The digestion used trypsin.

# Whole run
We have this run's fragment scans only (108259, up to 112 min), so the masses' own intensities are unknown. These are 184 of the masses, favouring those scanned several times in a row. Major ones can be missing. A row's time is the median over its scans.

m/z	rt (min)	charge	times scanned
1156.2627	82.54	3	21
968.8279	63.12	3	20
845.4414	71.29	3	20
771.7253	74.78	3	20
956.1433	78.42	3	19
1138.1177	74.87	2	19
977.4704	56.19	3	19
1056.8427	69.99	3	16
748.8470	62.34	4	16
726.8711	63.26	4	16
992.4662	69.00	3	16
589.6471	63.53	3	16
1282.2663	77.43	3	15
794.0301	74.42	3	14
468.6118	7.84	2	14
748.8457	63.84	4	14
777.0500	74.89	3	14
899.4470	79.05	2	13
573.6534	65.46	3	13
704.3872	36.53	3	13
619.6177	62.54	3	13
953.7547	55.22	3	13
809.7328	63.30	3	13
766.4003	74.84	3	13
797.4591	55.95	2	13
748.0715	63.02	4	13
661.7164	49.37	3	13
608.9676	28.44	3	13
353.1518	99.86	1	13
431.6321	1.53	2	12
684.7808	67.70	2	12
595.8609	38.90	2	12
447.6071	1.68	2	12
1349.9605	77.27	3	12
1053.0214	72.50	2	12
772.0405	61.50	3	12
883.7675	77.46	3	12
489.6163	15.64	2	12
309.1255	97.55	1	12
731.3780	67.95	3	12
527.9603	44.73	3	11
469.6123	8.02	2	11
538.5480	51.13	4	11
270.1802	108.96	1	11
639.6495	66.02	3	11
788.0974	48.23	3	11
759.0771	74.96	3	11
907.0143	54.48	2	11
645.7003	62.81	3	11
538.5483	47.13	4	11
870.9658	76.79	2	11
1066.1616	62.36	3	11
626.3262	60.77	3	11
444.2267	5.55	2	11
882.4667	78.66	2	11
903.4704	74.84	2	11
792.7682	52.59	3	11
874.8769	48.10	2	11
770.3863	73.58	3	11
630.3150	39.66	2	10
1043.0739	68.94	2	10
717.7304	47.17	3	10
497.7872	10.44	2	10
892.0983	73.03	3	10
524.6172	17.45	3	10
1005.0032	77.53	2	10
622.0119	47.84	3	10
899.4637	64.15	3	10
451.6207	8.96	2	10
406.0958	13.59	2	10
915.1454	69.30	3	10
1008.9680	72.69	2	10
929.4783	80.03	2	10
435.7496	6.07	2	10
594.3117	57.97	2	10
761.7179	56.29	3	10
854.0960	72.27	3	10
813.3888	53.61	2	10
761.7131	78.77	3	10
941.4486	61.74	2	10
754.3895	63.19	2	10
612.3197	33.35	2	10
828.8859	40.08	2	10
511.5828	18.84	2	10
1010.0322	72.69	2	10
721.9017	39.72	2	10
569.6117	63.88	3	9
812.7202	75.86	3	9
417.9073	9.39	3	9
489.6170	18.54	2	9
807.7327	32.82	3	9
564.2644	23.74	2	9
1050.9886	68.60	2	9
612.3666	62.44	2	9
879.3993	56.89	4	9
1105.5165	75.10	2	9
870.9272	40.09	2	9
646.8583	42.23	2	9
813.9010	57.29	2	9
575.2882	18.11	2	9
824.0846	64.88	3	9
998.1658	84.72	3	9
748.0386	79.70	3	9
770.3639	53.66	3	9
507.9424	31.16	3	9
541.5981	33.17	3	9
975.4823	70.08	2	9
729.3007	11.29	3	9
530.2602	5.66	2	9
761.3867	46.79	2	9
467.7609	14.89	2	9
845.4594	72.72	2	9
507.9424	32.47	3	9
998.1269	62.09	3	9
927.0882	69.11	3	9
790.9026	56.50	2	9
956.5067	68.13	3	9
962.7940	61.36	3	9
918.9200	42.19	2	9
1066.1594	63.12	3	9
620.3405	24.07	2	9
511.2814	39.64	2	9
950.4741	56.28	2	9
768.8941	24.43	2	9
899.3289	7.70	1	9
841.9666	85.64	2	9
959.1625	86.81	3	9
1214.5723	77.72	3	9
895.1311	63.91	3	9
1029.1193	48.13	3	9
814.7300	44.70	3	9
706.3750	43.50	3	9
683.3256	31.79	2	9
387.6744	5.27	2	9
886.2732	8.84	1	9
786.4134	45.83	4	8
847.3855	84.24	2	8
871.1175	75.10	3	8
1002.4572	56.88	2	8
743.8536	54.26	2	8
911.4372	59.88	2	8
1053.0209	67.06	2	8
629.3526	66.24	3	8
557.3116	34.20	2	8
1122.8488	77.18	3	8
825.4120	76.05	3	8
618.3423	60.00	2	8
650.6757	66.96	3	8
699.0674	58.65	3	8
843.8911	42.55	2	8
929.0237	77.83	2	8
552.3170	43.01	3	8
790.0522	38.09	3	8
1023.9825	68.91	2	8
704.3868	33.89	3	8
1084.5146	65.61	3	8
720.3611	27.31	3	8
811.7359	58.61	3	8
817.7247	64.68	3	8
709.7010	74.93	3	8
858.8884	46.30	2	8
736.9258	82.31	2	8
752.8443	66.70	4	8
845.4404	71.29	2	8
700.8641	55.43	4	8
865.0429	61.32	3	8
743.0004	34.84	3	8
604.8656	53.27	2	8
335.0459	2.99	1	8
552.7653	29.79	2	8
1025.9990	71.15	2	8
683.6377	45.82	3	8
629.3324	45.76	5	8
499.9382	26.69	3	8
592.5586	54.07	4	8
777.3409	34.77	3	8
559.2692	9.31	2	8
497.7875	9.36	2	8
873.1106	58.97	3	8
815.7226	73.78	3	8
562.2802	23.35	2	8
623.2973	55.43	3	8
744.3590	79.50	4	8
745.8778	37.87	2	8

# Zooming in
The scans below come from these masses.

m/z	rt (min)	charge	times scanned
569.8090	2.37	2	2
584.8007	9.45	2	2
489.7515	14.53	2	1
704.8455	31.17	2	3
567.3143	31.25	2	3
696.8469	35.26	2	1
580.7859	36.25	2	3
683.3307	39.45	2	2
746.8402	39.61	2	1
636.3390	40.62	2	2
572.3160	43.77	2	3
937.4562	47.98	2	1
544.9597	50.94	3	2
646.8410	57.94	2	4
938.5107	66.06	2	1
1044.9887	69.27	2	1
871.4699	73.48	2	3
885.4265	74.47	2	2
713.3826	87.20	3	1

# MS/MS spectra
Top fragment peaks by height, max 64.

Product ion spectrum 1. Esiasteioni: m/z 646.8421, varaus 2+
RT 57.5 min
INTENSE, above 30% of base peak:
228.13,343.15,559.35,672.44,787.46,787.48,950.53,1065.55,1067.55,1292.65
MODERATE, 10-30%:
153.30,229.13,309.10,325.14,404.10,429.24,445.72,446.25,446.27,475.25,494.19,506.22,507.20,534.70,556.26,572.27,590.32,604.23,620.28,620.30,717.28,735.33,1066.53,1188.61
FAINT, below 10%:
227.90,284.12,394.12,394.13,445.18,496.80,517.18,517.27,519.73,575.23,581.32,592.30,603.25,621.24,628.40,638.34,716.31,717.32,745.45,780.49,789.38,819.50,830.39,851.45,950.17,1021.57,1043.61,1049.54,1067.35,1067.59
Top hit: NLDYDLIITGR
Confidence: very strong
Peak annotations:
b2	228.13
b3	343.15
y4	446.27
b4	506.22
y5	559.35
y10-NH3²⁺	581.32
b5-NH3	604.23
b5	621.24
y6	672.44
b6-H2O	716.31
y7	787.46
b7-NH3	830.39
y8	950.53
y9	1065.55

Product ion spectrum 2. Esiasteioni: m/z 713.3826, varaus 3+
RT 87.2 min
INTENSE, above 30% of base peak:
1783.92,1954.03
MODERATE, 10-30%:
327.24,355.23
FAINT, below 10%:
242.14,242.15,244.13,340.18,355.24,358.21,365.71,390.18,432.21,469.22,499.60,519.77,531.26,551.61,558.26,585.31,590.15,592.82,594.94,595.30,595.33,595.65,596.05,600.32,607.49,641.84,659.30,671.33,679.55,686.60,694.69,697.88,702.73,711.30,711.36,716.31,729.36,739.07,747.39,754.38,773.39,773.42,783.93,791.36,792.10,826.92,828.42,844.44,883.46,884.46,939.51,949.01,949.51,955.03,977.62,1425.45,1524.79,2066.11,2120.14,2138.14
Top hit: AIGLPMSELITHKFPLEEI
Confidence: strong
Peak annotations:
b3	242.15
int FPL	358.21
y3	390.18
int PMSEL	558.26
y5	600.32
y6	747.39
y15-H2O²⁺	883.46
b17²⁺	939.51
y16²⁺	949.01
y16²⁺ isotope	949.51
y15	1783.92
y17	1954.03
parent	2138.14

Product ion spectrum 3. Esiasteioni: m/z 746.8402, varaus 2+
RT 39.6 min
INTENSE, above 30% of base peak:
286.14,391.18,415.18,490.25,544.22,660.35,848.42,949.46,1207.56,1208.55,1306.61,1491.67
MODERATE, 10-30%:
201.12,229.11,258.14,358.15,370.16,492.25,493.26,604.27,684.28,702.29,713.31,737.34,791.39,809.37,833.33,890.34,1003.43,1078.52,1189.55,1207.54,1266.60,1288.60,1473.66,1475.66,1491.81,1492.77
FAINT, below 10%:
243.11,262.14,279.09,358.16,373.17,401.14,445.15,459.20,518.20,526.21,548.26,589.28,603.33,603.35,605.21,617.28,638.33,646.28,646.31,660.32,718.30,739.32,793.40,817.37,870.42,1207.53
Top hit: DAVEETGMGIVEDK
Confidence: very strong
Peak annotations:
a3	258.14
y2	262.14
b3	286.14
int VEE	358.16
y3-H2O	373.17
y3	391.18
b4	415.18
y4	490.25
b5-H2O	526.21
b5	544.22
y5	603.33
y11²⁺	604.27
y6	660.35
b7-H2O	684.28
b7	702.29
y7	791.39
b8	833.33
y8	848.42
b9	890.34
y9	949.46
b10	1003.43
y10	1078.52
y11-H2O	1189.55
y11	1207.56
y11 isotope	1208.55
y12-H2O	1288.60
y12	1306.61

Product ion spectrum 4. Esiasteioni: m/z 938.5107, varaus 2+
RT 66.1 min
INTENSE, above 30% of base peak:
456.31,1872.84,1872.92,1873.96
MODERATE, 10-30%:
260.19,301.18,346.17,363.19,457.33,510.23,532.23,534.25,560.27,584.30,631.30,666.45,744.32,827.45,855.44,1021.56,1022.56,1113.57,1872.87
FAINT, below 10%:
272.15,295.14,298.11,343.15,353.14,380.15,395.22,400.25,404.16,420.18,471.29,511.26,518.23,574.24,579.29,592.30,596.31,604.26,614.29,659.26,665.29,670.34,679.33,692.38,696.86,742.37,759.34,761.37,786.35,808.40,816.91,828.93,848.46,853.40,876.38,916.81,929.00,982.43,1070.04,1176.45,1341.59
Top hit: GDAVQLASLPPAGDILPNK
Confidence: weak
Peak annotations:
b4	343.15
y4	471.29
b6	584.30
b8	742.37
y8	827.45
b9	855.44
y10	1021.56
y10 isotope	1022.56

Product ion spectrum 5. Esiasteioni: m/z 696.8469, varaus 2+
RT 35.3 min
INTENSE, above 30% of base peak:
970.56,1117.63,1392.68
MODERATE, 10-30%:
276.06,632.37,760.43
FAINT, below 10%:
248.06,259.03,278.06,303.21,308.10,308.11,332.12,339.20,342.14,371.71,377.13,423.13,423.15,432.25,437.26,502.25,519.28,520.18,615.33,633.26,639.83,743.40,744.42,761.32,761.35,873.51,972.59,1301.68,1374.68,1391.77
Top hit: DC(cam)FPIQLSEKR
Confidence: very strong
Peak annotations:
a2	248.06
b2	276.06
y2	303.21
int PIQ	339.20
y6-H2O²⁺	371.71
b3	423.13
y3	432.25
y7²⁺	437.26
y4-NH3	502.25
y4	519.28
b4	520.18
y5-NH3	615.33
y5	632.37
b5	633.26
y6-NH3	743.40
y6	760.43
b6	761.32
y7	873.51
y8	970.56
y9	1117.63
parent	1392.68

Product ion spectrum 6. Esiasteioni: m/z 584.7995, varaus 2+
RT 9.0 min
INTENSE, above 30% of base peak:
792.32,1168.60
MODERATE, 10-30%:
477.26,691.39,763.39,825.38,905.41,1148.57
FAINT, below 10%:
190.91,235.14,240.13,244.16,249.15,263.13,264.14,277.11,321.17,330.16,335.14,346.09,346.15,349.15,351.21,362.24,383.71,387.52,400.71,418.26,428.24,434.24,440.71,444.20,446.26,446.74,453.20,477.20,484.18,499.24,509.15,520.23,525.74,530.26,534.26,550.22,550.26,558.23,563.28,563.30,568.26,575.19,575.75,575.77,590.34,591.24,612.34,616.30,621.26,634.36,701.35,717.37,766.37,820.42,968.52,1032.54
Top hit: EAFETIDSKK at M+1
Confidence: moderate
Peak annotations:
y3	362.24
b4	477.20
y4	477.26
parent-NH3²⁺	575.77
y5	590.34
y6	691.39
y7	820.42

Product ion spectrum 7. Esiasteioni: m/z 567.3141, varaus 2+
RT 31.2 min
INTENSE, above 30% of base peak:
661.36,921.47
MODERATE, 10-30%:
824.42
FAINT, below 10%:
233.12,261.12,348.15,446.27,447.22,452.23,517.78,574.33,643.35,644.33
Top hit: VLPYSQALSR
Confidence: very strong
Peak annotations:
y4	446.27
y8-H2O²⁺	452.23
y9²⁺	517.78
y5	574.33
y6-H2O	643.35
y6-NH3	644.33
y6	661.36
y7	824.42
y8	921.47

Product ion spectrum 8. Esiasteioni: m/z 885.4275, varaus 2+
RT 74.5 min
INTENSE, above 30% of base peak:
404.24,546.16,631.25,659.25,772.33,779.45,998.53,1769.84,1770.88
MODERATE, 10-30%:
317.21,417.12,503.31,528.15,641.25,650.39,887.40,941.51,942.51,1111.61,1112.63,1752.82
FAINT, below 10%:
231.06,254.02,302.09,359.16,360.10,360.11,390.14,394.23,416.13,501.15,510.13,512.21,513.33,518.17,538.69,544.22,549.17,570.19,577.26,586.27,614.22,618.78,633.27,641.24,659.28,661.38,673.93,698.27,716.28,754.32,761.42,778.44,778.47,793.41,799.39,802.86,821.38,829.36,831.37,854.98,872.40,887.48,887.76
Top hit: DADDEIIGYQFVSLGK
Confidence: very strong
Peak annotations:
int DD	231.06
b3	302.09
y4	404.24
b4	417.12
y5	503.31
a5	518.17
b5-H2O	528.15
b5	546.16
a6	631.25
b6-H2O	641.24
y6	650.39
b6	659.25
b7-H2O	754.32
y7-NH3	761.42
b7	772.33
y7	778.44
b8	829.36
y8	941.51
y9	998.53
y10	1111.61
parent	1769.84

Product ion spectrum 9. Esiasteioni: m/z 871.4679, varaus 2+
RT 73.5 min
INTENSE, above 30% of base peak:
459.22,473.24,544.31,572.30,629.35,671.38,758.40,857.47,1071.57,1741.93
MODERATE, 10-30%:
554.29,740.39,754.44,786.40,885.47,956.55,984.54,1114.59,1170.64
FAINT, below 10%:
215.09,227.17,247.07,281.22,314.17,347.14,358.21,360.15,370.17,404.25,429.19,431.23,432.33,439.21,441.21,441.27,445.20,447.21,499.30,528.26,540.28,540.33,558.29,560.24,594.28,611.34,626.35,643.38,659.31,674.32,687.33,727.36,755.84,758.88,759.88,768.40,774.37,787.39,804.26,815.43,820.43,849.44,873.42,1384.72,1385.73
Top hit: LLMDVVDVVEPQGSLK
Confidence: very strong
Peak annotations:
b2	227.17
int LMD	360.15
int PQGS	370.17
y4	404.25
int LMDV	459.22
b4	473.24
a5	544.31
b5-H2O	554.29
b5	572.30
y6-H2O	611.34
y12-H2O²⁺	626.35
y6	629.35
a6	643.38
b6	671.38
y7-H2O	740.39
y7	758.40
b7-H2O	768.40
b7	786.40
y8	857.47
b8	885.47
y9	956.55
b9	984.54
y10	1071.57
y11	1170.64
y13	1384.72
y13 isotope	1385.73
parent	1741.93

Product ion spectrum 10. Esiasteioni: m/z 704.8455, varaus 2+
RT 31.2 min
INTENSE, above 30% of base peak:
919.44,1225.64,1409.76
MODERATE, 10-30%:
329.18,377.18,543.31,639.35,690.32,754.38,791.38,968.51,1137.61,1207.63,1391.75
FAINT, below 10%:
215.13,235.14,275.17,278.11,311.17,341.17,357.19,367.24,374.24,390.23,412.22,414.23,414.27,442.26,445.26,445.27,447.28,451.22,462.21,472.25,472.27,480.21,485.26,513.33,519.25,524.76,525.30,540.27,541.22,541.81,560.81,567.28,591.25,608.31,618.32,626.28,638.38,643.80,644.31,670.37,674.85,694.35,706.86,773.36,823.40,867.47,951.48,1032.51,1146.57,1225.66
Top hit: VYNIQTVEDAEK
Confidence: very strong
Peak annotations:
a2	235.14
y3-H2O	329.18
b3	377.18
y8-H2O²⁺	451.22
y4	462.21
b4-H2O	472.25
y5	591.25
b5	618.32
y6	690.32
y7-H2O	773.36
y7	791.38
y8	919.44
y9	1032.51
y10	1146.57
Likely also present: AISGLTIDGHAVGAK, 2+, precursor 705.38. Ions: y4 374.24, b5 442.26, y5 445.27, b6 543.31, y7 639.35, y8 754.38, y9 867.47, y10 968.51, y13 1225.64

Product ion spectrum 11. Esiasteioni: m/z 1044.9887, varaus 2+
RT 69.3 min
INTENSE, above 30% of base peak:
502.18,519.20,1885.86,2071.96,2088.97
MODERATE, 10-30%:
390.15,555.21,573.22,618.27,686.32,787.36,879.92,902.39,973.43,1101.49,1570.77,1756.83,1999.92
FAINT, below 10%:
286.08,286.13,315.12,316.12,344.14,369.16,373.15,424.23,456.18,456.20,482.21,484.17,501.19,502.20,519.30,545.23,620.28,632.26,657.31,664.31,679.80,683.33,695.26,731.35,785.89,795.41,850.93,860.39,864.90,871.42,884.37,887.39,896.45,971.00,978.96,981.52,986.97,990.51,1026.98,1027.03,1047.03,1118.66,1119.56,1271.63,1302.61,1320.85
Top hit: EAWDALTDAQKELVEGENA
Confidence: very strong
Peak annotations:
y3-NH3	316.12
b3-H2O	369.16
y4	390.15
b4-H2O	484.17
y5-H2O	501.19
y5-NH3	502.18
b4	502.20
y5	519.20
b5-H2O	555.21
b5	573.22
y6	618.27
b12²⁺	679.80
b6	686.32
y7	731.35
b14²⁺	785.89
b7	787.36
y8	860.39
b8-H2O	884.37
b8	902.39
b9	973.43
b10	1101.49
y12	1302.61
b14	1570.77
b16	1756.83
b17	1885.86
b18	1999.92
parent	2088.97

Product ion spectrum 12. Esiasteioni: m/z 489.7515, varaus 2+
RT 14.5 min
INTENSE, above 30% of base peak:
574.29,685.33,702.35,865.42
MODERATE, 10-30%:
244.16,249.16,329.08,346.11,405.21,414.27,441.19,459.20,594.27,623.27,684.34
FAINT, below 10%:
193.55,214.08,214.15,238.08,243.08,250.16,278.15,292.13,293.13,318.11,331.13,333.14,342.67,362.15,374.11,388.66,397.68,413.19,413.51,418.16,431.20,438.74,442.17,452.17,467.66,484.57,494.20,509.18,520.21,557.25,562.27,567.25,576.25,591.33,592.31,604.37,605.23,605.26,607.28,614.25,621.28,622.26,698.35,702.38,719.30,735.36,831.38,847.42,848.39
Top hit: IYQC(cam)GLPK
Confidence: very strong
Peak annotations:
y2	244.16
a2	249.16
int YQ	292.13
int QC(cam)G	346.11
b3	405.21
y4	414.27
int QC(cam)GL	459.20
int YQC(cam)G	509.18
y5	574.29
a5	594.27
b5-NH3	605.23
b5	622.26
y6-NH3	685.33
y6	702.35
y7-NH3	848.39
y7	865.42

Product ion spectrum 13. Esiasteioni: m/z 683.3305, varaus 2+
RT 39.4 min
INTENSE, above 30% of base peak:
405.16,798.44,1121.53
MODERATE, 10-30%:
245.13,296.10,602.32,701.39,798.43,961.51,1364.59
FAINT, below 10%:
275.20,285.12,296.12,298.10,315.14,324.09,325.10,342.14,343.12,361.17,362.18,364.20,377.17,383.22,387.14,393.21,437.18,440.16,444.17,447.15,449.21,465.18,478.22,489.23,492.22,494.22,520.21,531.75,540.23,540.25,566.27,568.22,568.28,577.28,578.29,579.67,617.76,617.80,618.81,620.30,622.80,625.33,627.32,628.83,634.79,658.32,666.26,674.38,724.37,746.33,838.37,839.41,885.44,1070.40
Top hit: MIC(cam)YPVIQGER
Confidence: very strong
Peak annotations:
b2	245.13
y3	361.17
a3	377.17
b3	405.16
int IC(cam)Y	437.18
y4	489.23
int C(cam)YPV	520.21
b4	568.22
y5	602.32
y10²⁺	617.80
y6	701.39
b6-H2O	746.33
y7	798.44
y8	961.51
y9	1121.53

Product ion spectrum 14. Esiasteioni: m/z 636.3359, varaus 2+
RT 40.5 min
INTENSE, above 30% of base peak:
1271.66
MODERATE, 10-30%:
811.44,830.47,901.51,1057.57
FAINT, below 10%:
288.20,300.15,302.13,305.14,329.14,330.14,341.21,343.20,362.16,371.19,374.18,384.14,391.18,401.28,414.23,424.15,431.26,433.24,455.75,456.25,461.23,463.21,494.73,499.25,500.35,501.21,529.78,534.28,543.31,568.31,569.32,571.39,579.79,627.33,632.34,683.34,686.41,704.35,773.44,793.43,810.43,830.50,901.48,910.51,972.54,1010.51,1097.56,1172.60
Top hit: VDFVKDHGNIK
Confidence: very strong
Peak annotations:
b3	362.16
y4-NH3	414.23
y4	431.26
a4	433.24
y8²⁺	455.75
b4	461.23
y5	568.31
parent-H2O²⁺	627.33
y6	683.34
b6	704.35
y7-H2O	793.43
y7	811.44
y8	910.51
y9	1057.57
y10	1172.60
parent	1271.66

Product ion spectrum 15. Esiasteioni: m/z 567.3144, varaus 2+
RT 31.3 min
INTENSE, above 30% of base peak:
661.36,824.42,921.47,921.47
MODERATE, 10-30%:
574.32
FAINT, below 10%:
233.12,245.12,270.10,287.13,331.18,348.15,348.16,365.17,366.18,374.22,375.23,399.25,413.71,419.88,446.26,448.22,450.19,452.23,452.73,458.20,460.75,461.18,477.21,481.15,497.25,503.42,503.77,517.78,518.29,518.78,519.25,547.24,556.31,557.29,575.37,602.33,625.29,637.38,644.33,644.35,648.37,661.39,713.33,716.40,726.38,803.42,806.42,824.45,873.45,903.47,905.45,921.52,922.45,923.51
The same precursor as scan 7 and at about the same time. Recurring here: that scan's y4, y5, y6, y7, y8 and y9²⁺.
Top hit: VLPYSQALSR
Confidence: very strong
Peak annotations:
y2-NH3	245.12
int SQA	287.13
y6²⁺	331.18
y3	375.23
y4	446.26
int YSQA	450.19
y8-H2O²⁺	452.23
y8-NH3²⁺	452.73
y9²⁺	517.78
int PYSQA	547.24
y5-H2O	556.31
y5-NH3	557.29
y5	574.32
y6-NH3	644.33
y6	661.36
y7-H2O	806.42
y7	824.42
y8-H2O	903.47
y8	921.47

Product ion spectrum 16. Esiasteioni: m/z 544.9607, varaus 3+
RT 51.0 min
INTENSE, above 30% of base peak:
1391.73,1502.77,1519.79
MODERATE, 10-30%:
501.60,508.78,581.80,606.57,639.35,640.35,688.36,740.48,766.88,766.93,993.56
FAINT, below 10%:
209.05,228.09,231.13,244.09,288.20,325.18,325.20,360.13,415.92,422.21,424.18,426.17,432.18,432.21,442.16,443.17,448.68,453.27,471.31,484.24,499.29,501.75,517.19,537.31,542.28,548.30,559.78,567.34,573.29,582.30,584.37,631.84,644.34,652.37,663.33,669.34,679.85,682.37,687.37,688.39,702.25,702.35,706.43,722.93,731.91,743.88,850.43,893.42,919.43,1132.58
Top hit: IQNFNEFRIPLNK
Confidence: weak
Peak annotations:
int NE	244.09
b9-NH3²⁺	573.29
b9²⁺	581.80
y5	584.37
y10²⁺	639.35
y11-H2O²⁺	687.37
y6	740.48
b7	893.42
y11	1391.73
y12-NH3	1502.77
y12	1519.79

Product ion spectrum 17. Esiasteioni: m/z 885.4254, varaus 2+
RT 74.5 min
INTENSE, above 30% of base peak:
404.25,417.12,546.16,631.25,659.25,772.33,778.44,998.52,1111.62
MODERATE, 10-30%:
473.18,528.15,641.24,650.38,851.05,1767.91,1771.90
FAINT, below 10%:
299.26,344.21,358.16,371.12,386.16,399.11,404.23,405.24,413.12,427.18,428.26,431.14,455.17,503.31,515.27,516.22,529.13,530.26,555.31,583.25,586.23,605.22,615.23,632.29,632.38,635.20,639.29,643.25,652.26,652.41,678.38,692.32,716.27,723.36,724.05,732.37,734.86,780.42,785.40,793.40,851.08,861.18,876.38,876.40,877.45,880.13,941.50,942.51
The same precursor as scan 8 and at about the same time. The peaks in common include that scan's b7, y4, y5, y6, y7, y8, y9 and y10.
Top hit: DADDEIIGYQFVSLGK
Confidence: very strong
Peak annotations:
int DEI	358.16
b4-H2O	399.11
y4	404.25
b4	417.12
int ADDE	431.14
int DDEI	473.18
y5	503.31
b5-H2O	528.15
b5	546.16
a6	631.25
y6-H2O	632.38
b6-H2O	641.24
y6	650.38
b6	659.25
b7	772.33
y7	778.44
y8	941.50
y8 isotope	942.51
y9	998.52
y10	1111.62

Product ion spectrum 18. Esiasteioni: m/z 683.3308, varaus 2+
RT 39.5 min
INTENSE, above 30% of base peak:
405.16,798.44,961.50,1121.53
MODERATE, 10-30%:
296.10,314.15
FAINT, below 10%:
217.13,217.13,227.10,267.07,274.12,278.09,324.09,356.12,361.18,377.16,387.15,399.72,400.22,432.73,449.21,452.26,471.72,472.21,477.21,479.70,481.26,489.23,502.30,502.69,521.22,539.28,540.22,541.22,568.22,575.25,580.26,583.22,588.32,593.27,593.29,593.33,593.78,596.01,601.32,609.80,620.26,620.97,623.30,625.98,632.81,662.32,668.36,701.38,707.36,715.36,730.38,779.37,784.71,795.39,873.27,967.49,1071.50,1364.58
Same precursor as scan 13 and at about the same time. Recurring here: scan 13's b3, b4, y3, y4, y6, y7, y8 and y9.
Top hit: MIC(cam)YPVIQGER
Confidence: very strong
Peak annotations:
a2	217.13
int IC(cam)	274.12
y3	361.18
a3	377.16
b3-H2O	387.15
b3	405.16
y4-NH3	472.21
y8²⁺	481.26
y4	489.23
b4	568.22
y6	701.38
y7	798.44
y8	961.50
y9	1121.53

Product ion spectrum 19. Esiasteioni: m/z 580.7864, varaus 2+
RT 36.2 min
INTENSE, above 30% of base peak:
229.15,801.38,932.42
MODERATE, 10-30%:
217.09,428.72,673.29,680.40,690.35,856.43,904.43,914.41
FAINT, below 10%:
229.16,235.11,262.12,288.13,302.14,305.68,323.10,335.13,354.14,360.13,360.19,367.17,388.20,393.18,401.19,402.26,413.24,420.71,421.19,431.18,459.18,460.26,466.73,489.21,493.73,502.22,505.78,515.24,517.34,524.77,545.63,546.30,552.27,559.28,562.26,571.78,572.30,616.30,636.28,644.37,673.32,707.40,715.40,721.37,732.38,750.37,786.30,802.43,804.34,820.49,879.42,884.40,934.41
Top hit: KPGFEGGQMPL
Confidence: very strong
Peak annotations:
y2	229.15
y3	360.19
b8²⁺	401.19
b10²⁺	515.24
b5	559.28
parent-H2O²⁺	571.78
b6	616.30
b7	673.32
b8	801.38
a9	904.43
b9-H2O	914.41
b9	932.42

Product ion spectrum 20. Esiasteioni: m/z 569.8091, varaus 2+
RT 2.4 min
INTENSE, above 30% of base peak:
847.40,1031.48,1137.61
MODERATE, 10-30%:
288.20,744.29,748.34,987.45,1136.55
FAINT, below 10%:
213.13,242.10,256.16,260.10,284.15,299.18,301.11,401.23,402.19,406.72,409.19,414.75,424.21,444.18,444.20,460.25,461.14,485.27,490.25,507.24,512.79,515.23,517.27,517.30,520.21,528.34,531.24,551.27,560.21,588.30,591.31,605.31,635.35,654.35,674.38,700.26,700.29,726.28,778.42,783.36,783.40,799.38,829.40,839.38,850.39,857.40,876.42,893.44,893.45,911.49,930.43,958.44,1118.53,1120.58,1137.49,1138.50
Top hit: NLKEHGVDVK
Confidence: strong
Peak annotations:
b4	485.27
y9²⁺	512.79
y5	517.30
b5-NH3	605.31
y6	654.35
b7	778.42
y7	783.40
b8-NH3	876.42
b8	893.45
y8	911.49

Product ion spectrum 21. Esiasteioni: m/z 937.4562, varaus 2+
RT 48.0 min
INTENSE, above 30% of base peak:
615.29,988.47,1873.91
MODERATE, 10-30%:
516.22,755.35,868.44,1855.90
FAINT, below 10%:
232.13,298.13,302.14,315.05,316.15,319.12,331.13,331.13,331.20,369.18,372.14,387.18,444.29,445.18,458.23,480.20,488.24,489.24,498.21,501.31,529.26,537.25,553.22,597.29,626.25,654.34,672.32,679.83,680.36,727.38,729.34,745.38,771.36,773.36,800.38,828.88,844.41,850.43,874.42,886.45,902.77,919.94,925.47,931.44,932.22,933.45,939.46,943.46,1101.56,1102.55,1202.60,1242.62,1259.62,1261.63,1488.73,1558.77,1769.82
Top hit: SVEAEVGTIGGEEDGIVGR
Confidence: very strong
Peak annotations:
b3-H2O	298.13
b3	316.15
y3	331.20
b4-H2O	369.18
b4	387.18
y4	444.29
b5-H2O	498.21
y5	501.31
b5	516.22
b6-H2O	597.29
b6	615.29
b7	672.32
y14²⁺	679.83
y7-H2O	727.38
y7	745.38
b8-H2O	755.35
y16-NH3²⁺	771.36
b8	773.36
y17²⁺	844.41
b9-H2O	868.44
y8	874.42
b9	886.45
b10-H2O	925.47
y9	931.44
b10	943.46
y10	988.47
y11	1101.56
y12	1202.60
y13	1259.62
y16	1558.77
y18-NH3	1769.82
parent	1873.91

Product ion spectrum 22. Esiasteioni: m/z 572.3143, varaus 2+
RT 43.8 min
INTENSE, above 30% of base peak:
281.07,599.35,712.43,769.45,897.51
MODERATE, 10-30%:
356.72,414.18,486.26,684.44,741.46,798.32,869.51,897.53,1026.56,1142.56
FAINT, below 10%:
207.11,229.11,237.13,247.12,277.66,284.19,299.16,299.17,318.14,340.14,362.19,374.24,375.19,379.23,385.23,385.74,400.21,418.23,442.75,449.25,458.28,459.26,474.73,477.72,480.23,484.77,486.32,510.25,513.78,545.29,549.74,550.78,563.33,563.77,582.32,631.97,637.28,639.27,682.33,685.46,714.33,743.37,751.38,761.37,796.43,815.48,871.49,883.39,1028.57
Top hit: RLSELLGQEV
Confidence: very strong
Peak annotations:
y2-H2O	229.11
y2	247.12
int LGQ	299.17
b6²⁺	356.72
b7²⁺	385.23
b8²⁺	449.25
b4	486.26
b9²⁺	513.78
y5	545.29
b5-NH3	582.32
b5	599.35
a6	684.44
b6	712.43
a7	741.46
b7	769.45
a8	869.51
b8	897.51
b9	1026.56

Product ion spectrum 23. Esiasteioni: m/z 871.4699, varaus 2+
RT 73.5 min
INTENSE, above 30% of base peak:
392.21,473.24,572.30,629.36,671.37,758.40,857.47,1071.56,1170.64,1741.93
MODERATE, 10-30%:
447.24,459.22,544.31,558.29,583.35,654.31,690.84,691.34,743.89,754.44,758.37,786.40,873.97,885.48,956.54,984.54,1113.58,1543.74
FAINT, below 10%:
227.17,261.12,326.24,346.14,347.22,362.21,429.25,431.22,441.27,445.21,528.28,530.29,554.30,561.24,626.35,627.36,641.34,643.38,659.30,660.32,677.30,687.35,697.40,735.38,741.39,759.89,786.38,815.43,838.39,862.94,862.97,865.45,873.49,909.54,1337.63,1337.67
The same precursor as scan 9 and at about the same time. The peaks in common include scan 9's b8, b9, y6, y7, y8, y9, y10 and y11.
Top hit: LLMDVVDVVEPQGSLK
Confidence: very strong
Peak annotations:
y3	347.22
int MDVV	445.21
int LMDV	459.22
b4	473.24
a5	544.31
b5-H2O	554.30
b5	572.30
y12-H2O²⁺	626.35
y6	629.36
a6	643.38
b6	671.37
y7-NH3	741.39
y7	758.40
b7	786.40
y8	857.47
parent-NH3²⁺	862.97
b8	885.48
y9	956.54
b9	984.54
y10	1071.56
b10	1113.58
y11	1170.64
parent	1741.93

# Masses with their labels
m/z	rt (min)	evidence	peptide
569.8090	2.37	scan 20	NLKEHGVDVK
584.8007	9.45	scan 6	EAFETIDSKK at M+1 (uncertain)
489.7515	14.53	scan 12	IYQC(cam)GLPK
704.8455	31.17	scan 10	VYNIQTVEDAEK
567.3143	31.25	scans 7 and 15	VLPYSQALSR
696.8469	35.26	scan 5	DC(cam)FPIQLSEKR
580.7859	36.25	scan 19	KPGFEGGQMPL
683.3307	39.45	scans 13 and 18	MIC(cam)YPVIQGER
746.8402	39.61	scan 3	DAVEETGMGIVEDK
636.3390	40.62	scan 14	VDFVKDHGNIK
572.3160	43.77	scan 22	RLSELLGQEV
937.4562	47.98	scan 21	SVEAEVGTIGGEEDGIVGR
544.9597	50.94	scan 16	IQNFNEFRIPLNK (only a guess)
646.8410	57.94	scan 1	NLDYDLIITGR
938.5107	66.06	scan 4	GDAVQLASLPPAGDILPNK (only a guess)
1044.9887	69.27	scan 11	EAWDALTDAQKELVEGENA
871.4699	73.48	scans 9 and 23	LLMDVVDVVEPQGSLK
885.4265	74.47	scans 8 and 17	DADDEIIGYQFVSLGK
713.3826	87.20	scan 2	AIGLPMSELITHKFPLEEI